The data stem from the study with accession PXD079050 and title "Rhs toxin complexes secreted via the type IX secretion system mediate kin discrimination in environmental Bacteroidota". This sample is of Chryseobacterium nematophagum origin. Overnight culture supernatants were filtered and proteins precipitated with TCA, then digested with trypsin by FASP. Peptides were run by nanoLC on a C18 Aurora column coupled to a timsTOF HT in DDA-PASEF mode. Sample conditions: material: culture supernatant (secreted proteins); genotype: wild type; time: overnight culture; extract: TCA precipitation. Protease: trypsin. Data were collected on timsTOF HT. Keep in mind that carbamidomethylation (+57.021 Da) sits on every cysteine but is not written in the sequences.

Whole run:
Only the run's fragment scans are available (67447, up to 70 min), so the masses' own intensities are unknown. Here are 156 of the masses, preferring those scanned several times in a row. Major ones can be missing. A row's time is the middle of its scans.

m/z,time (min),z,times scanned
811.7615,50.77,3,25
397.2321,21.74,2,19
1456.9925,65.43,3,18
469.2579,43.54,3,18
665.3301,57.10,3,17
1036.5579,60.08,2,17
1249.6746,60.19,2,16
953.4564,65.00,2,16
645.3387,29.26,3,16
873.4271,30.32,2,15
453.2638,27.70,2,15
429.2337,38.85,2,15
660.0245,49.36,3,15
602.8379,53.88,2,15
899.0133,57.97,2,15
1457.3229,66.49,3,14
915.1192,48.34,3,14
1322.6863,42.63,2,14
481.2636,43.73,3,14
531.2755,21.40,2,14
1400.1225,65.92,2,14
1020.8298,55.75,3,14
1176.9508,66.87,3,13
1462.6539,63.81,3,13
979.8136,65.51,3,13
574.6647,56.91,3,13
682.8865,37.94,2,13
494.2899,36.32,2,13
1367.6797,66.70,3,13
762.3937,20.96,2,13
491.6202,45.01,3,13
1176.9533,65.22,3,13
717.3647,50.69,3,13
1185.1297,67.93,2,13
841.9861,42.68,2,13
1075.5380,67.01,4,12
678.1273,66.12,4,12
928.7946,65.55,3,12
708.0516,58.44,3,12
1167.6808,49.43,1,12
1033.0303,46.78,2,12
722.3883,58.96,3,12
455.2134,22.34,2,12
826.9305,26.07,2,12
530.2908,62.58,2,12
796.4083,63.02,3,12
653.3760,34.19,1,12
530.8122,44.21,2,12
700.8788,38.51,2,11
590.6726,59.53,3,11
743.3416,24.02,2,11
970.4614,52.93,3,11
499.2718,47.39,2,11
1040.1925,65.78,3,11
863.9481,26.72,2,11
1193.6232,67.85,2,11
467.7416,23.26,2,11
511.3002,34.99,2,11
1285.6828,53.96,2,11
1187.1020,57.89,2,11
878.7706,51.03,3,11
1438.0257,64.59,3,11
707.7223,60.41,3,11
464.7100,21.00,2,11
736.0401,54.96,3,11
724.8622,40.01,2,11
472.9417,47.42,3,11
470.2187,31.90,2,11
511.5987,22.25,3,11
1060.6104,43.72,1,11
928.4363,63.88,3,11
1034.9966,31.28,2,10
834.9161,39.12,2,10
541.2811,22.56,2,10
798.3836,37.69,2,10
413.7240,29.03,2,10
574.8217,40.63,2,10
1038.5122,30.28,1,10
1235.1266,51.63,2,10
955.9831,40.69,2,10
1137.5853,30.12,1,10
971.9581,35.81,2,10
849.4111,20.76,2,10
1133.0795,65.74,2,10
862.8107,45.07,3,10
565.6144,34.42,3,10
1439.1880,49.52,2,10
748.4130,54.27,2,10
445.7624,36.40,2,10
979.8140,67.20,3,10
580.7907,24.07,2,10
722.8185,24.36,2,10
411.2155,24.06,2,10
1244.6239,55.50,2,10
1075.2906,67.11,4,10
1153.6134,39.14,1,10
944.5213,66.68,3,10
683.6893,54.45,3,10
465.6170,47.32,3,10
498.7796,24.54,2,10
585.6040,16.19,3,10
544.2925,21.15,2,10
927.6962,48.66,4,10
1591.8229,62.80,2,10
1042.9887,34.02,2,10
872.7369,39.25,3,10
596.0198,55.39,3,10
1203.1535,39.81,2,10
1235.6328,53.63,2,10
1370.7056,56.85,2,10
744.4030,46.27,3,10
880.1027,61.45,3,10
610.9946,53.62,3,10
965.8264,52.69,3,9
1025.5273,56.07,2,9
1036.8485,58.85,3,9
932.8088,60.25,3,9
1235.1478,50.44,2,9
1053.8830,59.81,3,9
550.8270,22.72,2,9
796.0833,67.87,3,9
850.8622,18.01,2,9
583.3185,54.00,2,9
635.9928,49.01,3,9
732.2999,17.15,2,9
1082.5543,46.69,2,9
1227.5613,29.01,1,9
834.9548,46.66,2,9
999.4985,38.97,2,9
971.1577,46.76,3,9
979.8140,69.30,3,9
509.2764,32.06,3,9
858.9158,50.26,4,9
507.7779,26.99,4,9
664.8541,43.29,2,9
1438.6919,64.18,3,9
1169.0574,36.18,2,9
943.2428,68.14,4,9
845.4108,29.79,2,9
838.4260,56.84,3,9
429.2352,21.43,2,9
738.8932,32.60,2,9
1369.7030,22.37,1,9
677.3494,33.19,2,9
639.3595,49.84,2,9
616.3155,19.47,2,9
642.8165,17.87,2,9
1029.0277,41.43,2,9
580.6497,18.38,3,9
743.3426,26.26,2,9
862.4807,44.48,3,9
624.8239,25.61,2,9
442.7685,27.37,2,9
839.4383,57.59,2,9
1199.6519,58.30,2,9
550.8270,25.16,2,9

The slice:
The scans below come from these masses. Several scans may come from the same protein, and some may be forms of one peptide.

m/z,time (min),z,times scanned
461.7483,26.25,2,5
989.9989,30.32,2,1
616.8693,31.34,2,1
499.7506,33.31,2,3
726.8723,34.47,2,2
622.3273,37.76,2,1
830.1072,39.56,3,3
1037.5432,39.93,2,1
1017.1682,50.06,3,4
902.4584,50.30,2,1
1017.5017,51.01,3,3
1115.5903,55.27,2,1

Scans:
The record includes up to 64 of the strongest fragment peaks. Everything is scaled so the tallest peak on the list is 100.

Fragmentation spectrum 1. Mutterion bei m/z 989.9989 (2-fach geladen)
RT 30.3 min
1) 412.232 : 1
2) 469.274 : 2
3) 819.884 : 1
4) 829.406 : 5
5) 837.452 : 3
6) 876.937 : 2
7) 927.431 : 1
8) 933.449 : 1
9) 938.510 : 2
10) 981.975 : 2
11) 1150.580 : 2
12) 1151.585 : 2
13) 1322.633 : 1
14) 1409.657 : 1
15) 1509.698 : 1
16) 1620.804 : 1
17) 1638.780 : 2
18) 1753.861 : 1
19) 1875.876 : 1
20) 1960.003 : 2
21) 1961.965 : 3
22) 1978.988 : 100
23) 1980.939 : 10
Match: no confident match

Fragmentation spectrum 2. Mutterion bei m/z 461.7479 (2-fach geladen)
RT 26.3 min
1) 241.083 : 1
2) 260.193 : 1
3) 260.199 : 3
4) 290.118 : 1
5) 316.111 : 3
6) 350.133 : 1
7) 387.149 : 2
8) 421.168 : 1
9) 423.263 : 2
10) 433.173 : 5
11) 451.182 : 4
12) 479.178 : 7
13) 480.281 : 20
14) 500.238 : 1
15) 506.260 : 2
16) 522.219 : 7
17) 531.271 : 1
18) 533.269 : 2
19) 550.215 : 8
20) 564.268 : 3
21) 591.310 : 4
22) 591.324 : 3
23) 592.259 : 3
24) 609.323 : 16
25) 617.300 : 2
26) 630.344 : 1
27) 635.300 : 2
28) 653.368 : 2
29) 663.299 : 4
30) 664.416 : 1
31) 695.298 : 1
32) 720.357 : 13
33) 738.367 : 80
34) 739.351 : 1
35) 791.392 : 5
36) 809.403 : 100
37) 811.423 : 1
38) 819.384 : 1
Match: LAEEGYIK
Assignment confidence: 0.99
Protein: DUF4237 domain-containing protein (D1632_11045, A0A3M7LBH5)
Identified fragments: 260.20 y2+; 423.26 y3+; 480.28 y4+; 609.32 y5+; 738.37 y6+; 809.40 y7+; 500.24 b5+; 663.30 b6+; 591.31 y5-H2O+; 720.36 y6-H2O+; 791.39 y7-H2O+; 635.30 a6+; 350.13 int. EGY; 387.15 int. AEEG; 479.18 int. EEGY

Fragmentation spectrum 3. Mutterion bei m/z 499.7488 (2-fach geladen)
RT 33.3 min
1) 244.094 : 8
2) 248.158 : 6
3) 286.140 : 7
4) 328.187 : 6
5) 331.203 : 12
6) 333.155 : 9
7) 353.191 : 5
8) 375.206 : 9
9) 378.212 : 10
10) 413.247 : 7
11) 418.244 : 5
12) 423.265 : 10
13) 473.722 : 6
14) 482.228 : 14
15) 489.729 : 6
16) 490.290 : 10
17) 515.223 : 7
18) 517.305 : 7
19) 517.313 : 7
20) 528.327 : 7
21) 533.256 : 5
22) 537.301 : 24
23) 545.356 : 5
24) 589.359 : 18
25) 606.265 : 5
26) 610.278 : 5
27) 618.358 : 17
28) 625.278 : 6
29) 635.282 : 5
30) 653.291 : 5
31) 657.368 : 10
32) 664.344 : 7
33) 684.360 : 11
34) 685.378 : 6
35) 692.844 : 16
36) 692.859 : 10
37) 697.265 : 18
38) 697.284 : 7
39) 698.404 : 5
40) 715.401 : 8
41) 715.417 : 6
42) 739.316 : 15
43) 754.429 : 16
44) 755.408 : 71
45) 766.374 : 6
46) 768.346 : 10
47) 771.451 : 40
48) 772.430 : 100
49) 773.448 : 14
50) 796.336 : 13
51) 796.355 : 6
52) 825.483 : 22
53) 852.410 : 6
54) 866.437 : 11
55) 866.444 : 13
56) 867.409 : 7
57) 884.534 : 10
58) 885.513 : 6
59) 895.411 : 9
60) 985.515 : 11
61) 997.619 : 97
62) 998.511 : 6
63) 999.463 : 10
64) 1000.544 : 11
Match: DQAFNLYK
Assignment confidence: 0.95
Protein: DUF4237 domain-containing protein (D1632_11045, A0A3M7LBH5)
Identified fragments: 423.27 y3+; 537.30 y4+; 684.36 y5+; 755.41 y6+; 378.21 y6++; 244.09 b2+; 866.44 y7-NH3+
Probable second peptide in the scan: IGDINCHVVELTK, charge 3, m/z 499.93; its peaks: 286.14 b3+; 490.29 y4+; 589.36 y5+; 825.48 y7+; 985.52 y8+

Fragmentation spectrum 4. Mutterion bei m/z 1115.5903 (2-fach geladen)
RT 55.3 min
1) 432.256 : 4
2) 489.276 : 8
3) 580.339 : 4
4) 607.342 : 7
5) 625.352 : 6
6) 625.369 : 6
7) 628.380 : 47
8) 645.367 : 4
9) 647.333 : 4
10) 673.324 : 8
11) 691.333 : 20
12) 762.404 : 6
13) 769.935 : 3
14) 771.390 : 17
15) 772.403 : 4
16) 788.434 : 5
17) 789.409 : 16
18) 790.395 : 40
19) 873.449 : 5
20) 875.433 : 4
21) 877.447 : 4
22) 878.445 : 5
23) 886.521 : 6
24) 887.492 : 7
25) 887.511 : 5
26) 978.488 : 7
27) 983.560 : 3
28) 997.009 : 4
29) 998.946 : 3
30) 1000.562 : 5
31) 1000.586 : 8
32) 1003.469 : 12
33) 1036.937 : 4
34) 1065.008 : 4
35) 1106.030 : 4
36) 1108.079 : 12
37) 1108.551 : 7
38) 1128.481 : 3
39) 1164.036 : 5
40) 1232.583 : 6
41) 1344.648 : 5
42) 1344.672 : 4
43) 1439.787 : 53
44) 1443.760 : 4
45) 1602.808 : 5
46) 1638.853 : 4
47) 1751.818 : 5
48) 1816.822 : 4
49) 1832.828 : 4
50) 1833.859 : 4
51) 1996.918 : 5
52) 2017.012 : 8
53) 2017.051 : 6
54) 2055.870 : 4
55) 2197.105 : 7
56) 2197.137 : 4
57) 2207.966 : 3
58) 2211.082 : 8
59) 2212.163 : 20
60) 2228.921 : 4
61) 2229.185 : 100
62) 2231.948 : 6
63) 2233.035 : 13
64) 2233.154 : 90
Match: LVSEFDVPLNTAN(+0.98)SIPVVTGR selected as M+1
Assignment confidence: 0.15
Lower-ranked matches: LVSEFDVPLN(+0.98)TANSIPVVTGR selected as M+1, 0.10
Protein: CHRD domain-containing protein (D1632_07480, A0A3M7L9P7), if the peptide is right
Identified fragments under the best match: 432.26 y4+; 628.38 y6+; 1439.79 y14+; 769.94 y15++; 2017.01 y19+; 691.33 b6+; 790.40 b7+; 673.32 b6-H2O+; 772.40 b7-H2O+; 762.40 a7+; 2229.19 prec+

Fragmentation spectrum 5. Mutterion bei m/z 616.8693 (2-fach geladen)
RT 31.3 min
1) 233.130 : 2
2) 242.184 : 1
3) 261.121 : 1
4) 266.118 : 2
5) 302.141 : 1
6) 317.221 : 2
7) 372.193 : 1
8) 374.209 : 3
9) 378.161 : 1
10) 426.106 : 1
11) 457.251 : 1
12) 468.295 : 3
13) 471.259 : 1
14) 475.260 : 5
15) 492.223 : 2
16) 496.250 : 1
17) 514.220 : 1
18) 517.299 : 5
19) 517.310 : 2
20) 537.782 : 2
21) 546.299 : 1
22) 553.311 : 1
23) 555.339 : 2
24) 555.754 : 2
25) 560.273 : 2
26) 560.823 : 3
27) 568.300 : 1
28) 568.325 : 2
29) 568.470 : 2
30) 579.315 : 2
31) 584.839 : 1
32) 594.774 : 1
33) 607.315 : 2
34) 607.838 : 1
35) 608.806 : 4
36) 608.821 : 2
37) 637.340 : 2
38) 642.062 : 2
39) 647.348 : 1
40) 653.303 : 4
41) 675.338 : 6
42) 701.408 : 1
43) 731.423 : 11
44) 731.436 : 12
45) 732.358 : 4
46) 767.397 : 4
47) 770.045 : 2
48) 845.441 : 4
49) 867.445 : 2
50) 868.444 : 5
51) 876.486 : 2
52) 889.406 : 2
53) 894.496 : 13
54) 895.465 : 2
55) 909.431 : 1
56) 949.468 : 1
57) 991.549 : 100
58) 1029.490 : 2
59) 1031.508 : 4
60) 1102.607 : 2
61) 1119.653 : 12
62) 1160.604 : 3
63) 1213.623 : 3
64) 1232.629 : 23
Match: IKPYLTAEGIK
Assignment confidence: 0.99
Protein: DUF3109 family protein (D1631_06495, A0A3M7TDM1)
Identified fragments: 317.22 y3+; 517.30 y5+; 731.44 y7+; 894.50 y8+; 991.55 y9+; 1119.65 y10+; 242.18 b2+; 876.49 y8-H2O+; 1102.61 y10-NH3+; 374.21 int. PYL; 475.26 int. PYLT; 675.34 int. PYLTAE

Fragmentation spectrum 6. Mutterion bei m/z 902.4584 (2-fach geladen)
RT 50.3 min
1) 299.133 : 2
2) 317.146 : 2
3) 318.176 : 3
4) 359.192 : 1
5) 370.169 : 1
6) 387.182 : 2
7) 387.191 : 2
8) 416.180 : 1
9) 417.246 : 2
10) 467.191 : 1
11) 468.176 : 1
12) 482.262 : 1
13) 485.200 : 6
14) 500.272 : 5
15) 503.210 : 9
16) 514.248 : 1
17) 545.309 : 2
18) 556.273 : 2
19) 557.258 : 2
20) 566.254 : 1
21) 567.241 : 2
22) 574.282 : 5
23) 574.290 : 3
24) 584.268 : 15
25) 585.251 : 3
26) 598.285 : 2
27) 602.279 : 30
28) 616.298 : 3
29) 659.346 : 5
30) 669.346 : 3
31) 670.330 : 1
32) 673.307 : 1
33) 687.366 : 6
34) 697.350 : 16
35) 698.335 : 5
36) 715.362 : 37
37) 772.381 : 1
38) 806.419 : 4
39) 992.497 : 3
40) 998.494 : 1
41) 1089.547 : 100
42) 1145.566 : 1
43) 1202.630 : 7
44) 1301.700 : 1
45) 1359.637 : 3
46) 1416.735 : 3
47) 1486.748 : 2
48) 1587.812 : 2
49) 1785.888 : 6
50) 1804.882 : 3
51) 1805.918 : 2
Match: SQTADVIPWFNQVGGGK
Assignment confidence: 0.99
Protein: DUF4237 domain-containing protein (D1632_11045, A0A3M7LBH5)
Identified fragments: 318.18 y4+; 417.25 y5+; 545.31 y6+; 659.35 y7+; 806.42 y8+; 992.50 y9+; 1089.55 y10+; 1202.63 y11+; 1301.70 y12+; 1416.74 y13+; 317.15 b3+; 503.21 b5+; 602.28 b6+; 715.36 b7+; 998.49 b9+; 1145.57 b10+; 1486.75 b13+; 299.13 b3-H2O+; 370.17 b4-H2O+; 485.20 b5-H2O+; 584.27 b6-H2O+; 585.25 b6-NH3+; 697.35 b7-H2O+; 698.34 b7-NH3+; 574.28 a6+; 687.37 a7+; 416.18 int. QTAD; 673.31 int. PWFNQ; 772.38 int. PWFNQV

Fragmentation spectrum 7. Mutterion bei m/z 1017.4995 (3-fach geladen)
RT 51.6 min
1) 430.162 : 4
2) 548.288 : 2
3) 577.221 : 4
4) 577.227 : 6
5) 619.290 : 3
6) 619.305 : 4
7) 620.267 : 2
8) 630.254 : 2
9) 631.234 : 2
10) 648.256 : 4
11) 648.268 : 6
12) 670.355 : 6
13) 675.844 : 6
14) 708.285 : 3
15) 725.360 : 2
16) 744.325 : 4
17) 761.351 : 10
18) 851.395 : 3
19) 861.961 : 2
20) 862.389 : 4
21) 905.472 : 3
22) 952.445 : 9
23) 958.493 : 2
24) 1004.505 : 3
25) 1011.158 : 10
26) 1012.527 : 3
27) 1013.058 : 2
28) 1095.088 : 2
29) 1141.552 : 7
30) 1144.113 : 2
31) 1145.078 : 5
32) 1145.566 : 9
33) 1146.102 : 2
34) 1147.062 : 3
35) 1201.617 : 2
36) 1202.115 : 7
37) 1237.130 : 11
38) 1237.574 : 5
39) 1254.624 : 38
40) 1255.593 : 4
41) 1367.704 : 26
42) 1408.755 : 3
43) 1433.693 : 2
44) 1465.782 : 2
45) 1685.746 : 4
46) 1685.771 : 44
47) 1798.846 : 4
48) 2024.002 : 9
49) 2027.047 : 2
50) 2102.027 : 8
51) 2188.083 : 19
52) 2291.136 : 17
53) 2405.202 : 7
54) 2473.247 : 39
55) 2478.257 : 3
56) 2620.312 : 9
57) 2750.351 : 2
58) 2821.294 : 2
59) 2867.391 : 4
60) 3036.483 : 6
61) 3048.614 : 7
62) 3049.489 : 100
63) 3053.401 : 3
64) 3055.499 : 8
Match: NADEFALTYDTSGTVGPAIKDQ(+0.98)AFNLYK
Assignment confidence: 0.45
Lower-ranked matches: NADEFALTYDTSGTVGPAIKDQAFN(+0.98)LYK, 0.35
These differ only in where the modification sits.
Protein: DUF4237 domain-containing protein (D1632_11045, A0A3M7LBH5), if the peptide is right
Identified fragments under the best match: 1408.76 y12+; 1465.78 y13+; 861.96 y16++; 905.47 y17++; 1145.57 y21++; 1202.12 y22++; 2750.35 y25+; 430.16 b4+; 577.23 b5+; 648.27 b6+; 761.35 b7+; 862.39 b8+; 1004.51 y19-H2O++; 630.25 b6-H2O+; 631.23 b6-NH3+; 744.33 b7-NH3+; 620.27 a6+

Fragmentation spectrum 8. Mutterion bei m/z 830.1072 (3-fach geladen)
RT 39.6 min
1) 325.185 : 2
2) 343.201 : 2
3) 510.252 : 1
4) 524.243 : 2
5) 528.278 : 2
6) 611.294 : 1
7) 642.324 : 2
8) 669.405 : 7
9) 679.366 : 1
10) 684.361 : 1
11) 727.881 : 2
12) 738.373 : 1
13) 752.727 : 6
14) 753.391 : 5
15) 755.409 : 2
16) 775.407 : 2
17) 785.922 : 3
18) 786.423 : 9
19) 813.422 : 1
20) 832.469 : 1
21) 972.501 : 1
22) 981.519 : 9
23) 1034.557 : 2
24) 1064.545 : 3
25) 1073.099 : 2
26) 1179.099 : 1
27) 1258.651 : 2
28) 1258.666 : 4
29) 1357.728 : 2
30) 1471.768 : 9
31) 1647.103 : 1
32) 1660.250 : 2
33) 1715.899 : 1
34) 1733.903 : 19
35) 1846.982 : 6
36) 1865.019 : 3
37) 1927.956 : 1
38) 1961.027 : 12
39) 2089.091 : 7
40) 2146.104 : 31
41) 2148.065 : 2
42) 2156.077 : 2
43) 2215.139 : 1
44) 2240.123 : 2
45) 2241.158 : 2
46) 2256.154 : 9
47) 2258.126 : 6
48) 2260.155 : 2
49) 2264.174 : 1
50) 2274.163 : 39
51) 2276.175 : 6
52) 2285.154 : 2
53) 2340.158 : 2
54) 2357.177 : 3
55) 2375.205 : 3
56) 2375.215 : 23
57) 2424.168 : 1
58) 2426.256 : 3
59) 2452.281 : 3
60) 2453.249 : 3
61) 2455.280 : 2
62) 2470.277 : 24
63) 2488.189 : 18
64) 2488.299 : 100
Match: LTQGQNLYVNVHSTTYPQGLVR
Assignment confidence: 0.99
Protein: CHRD domain-containing protein (D1632_07480, A0A3M7L9P7)
Identified fragments: 669.41 y6+; 832.47 y7+; 1034.56 y9+; 1258.65 y11+; 1357.73 y12+; 679.37 y12++; 1471.77 y13+; 785.92 y14++; 1733.90 y15+; 1846.98 y16+; 1961.03 y17+; 2089.09 y18+; 2146.10 y19+; 2274.16 y20+; 2375.22 y21+; 343.20 b3+; 528.28 b5+; 642.32 b6+; 755.41 b7+; 684.36 b12++; 727.88 b13++; 2215.14 b20+; 1715.90 y15-H2O+; 972.50 y17-NH3++; 1064.55 y19-H2O++; 2256.15 y20-H2O+; 1179.10 y21-H2O++; 325.19 b3-H2O+; 738.37 b7-NH3+; 2488.30 prec+

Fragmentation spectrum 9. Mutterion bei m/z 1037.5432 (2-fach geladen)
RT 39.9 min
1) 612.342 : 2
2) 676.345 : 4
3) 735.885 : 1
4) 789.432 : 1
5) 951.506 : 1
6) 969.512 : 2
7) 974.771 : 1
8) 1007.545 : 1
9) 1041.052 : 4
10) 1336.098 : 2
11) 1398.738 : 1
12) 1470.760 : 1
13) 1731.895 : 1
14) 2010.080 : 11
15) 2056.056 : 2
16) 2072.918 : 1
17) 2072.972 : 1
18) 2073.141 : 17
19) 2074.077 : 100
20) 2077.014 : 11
Match: TAAVYVNLHSTQIPSGLM(+15.99)R
Assignment confidence: 0.90
Protein: CHRD domain-containing protein (D1632_07480, A0A3M7L9P7)
Identified fragments: 676.35 y6+; 789.43 y7+; 1731.90 y15+; 951.51 y17++; 969.51 b9+; 1398.74 b13+; 2074.08 prec+

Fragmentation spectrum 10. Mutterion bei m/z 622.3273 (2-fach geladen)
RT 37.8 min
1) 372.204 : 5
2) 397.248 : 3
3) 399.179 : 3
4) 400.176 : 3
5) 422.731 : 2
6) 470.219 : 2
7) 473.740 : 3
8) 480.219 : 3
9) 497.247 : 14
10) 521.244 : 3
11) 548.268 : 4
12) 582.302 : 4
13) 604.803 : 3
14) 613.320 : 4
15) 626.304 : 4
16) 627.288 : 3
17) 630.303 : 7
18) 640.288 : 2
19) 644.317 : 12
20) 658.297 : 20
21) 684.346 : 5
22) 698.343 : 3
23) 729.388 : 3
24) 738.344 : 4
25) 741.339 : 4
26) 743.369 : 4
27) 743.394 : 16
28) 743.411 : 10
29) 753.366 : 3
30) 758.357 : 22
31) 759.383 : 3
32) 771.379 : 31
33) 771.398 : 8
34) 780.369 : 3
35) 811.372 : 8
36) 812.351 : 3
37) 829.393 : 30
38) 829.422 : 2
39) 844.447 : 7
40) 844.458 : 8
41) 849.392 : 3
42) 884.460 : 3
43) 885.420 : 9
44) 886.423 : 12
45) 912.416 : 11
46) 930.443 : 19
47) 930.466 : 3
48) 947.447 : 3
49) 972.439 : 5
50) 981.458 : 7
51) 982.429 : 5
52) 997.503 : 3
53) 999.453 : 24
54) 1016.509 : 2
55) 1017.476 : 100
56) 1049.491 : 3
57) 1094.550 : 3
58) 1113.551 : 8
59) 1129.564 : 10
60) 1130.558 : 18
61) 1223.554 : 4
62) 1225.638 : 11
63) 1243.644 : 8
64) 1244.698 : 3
Match: unassigned

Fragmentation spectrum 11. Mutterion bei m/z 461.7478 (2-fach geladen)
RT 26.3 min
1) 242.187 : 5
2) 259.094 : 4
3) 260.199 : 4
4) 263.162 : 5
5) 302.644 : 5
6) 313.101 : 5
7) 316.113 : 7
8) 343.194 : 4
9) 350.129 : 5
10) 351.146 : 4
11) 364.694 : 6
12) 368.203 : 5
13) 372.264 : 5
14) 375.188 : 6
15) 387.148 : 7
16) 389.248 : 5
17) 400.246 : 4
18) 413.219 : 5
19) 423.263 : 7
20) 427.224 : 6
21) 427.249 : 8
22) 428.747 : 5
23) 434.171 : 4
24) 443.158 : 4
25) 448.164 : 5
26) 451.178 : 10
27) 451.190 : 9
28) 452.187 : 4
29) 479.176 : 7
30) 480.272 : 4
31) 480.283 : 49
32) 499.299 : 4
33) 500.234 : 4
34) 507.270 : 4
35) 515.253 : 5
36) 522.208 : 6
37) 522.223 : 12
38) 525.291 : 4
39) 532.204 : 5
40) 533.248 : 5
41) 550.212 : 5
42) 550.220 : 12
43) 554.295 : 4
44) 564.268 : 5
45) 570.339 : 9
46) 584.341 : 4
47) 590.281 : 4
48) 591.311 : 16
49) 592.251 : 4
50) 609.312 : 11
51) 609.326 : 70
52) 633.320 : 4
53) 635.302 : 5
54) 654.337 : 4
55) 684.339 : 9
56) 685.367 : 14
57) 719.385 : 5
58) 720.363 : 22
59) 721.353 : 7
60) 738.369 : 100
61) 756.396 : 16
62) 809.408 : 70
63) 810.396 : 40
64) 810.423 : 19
The same precursor as scan 2 and at about the same time. Recurring here: scan 2's b5+, y2+, y3+, y4+, y5+, y6+ and y7+.
Match: LAEEGYIK
Assignment confidence: 0.99
Protein: DUF4237 domain-containing protein (D1632_11045, A0A3M7LBH5)
Identified fragments: 260.20 y2+; 423.26 y3+; 480.28 y4+; 609.33 y5+; 738.37 y6+; 809.41 y7+; 500.23 b5+; 242.19 y2-H2O+; 591.31 y5-H2O+; 720.36 y6-H2O+; 259.09 int. EE; 316.11 int. EEG; 479.18 int. EEGY

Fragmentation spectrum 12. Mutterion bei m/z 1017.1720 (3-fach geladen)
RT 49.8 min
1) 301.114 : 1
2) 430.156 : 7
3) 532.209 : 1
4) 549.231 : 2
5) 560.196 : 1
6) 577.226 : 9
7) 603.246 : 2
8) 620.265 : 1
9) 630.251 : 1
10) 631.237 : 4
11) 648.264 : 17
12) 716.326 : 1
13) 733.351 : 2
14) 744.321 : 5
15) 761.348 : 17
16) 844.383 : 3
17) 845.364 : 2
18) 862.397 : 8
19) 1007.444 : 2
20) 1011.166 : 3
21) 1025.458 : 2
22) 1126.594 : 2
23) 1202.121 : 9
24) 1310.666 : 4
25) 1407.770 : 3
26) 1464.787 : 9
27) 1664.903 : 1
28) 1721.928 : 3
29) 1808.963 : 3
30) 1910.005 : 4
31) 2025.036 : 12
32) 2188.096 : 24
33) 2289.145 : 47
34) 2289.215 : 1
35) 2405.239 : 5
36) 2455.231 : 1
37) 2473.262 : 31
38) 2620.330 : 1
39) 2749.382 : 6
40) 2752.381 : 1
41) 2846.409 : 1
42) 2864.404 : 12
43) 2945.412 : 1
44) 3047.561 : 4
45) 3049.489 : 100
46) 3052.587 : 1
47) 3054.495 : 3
Match: NADEFALTYDTSGTVGPAIKDQAFNLYK
Assignment confidence: 0.99
Protein: DUF4237 domain-containing protein (D1632_11045, A0A3M7LBH5)
Identified fragments: 1126.59 y9+; 1407.77 y12+; 1464.79 y13+; 1664.90 y15+; 1721.93 y16+; 1808.96 y17+; 1910.01 y18+; 2025.04 y19+; 2188.10 y20+; 2289.15 y21+; 2473.26 y23+; 2620.33 y24+; 1310.67 y24++; 2749.38 y25+; 2864.40 y26+; 301.11 b3+; 430.16 b4+; 577.23 b5+; 648.26 b6+; 761.35 b7+; 862.40 b8+; 1025.46 b9+; 2846.41 y26-H2O+; 560.20 b5-NH3+; 630.25 b6-H2O+; 631.24 b6-NH3+; 744.32 b7-NH3+; 844.38 b8-H2O+; 845.36 b8-NH3+; 1007.44 b9-H2O+; 549.23 a5+; 620.27 a6+; 733.35 a7+; 1011.17 prec-H2O+++; 3049.49 prec+

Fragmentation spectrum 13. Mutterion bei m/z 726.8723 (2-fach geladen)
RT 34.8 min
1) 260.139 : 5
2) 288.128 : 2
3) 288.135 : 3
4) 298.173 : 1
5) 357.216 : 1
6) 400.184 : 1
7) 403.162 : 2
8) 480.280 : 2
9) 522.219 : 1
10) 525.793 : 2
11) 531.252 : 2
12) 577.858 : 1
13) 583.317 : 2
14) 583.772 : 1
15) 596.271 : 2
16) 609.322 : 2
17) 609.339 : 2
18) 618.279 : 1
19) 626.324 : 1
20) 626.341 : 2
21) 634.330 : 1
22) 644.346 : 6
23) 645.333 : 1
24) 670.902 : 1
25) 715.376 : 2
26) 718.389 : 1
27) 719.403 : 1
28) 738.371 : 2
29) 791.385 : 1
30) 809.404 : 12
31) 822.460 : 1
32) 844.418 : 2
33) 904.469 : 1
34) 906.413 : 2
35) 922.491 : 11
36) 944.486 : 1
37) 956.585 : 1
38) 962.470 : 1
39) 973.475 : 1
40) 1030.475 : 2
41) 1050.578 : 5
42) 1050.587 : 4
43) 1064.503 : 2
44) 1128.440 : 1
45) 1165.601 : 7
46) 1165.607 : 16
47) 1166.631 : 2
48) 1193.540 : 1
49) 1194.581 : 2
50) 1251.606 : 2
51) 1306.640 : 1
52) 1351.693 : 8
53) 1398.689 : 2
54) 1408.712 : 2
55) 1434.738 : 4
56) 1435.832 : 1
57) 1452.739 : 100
Against scan 2, this peptide measures about 530.25 Da heavier. Shared peaks include scan 2's y4+, y5+, y6+ and y7+. Moved by the same mass: scan 2's b5+ to 1030.48 (b9+ here), b6+ to 1193.54 (b10+ here).
Match: TWN(+0.98)KLAEEGYIK
Assignment confidence: 0.99
Protein: DUF4237 domain-containing protein (D1632_11045, A0A3M7LBH5)
Identified fragments: 480.28 y4+; 609.32 y5+; 738.37 y6+; 809.40 y7+; 922.49 y8+; 1050.59 y9+; 525.79 y9++; 1165.61 y10+; 583.32 y10++; 1351.69 y11+; 288.14 b2+; 403.16 b3+; 531.25 b4+; 644.35 b5+; 715.38 b6+; 844.42 b7+; 973.48 b8+; 1030.48 b9+; 1193.54 b10+; 1306.64 b11+; 791.39 y7-H2O+; 904.47 y8-H2O+; 626.32 b5-H2O+; 260.14 a2+; 1452.74 prec+; 357.22 int. N(+0.98)KL

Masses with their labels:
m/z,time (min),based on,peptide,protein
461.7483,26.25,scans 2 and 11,LAEEGYIK,DUF4237 domain-containing protein (A0A3M7LBH5)
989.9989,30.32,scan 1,no label,-
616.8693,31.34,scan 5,IKPYLTAEGIK,DUF3109 family protein (A0A3M7TDM1)
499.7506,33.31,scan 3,DQAFNLYK,DUF4237 domain-containing protein (A0A3M7LBH5)
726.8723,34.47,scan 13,TWN(+0.98)KLAEEGYIK,DUF4237 domain-containing protein (A0A3M7LBH5)
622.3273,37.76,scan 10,no label,-
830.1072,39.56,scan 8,LTQGQNLYVNVHSTTYPQGLVR,CHRD domain-containing protein (A0A3M7L9P7)
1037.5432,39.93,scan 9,TAAVYVNLHSTQIPSGLM(+15.99)R,CHRD domain-containing protein (A0A3M7L9P7)
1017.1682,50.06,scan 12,NADEFALTYDTSGTVGPAIKDQAFNLYK,DUF4237 domain-containing protein (A0A3M7LBH5)
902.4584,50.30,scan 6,SQTADVIPWFNQVGGGK,DUF4237 domain-containing protein (A0A3M7LBH5)
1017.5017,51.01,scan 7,NADEFALTYDTSGTVGPAIKDQ(+0.98)AFNLYK (only a guess),"DUF4237 domain-containing protein (A0A3M7LBH5), if the peptide is right"
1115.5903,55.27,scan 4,LVSEFDVPLNTAN(+0.98)SIPVVTGR selected as M+1 (only a guess),"CHRD domain-containing protein (A0A3M7L9P7), if the peptide is right"

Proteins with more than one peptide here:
- Scans 2, 3, 6, 11, 12 and 13: 5 peptides of DUF4237 domain-containing protein (D1632_11045, A0A3M7LBH5). These scans cover residues 42-69, 173-189 and 206-217 of its 238 residues. Scan 7 may belong here too.
- Scans 8 and 9: 2 peptides of CHRD domain-containing protein (D1632_07480, A0A3M7L9P7). These scans cover residues 128-149 and 249-267 of its 271 residues. Scan 4 may belong here too.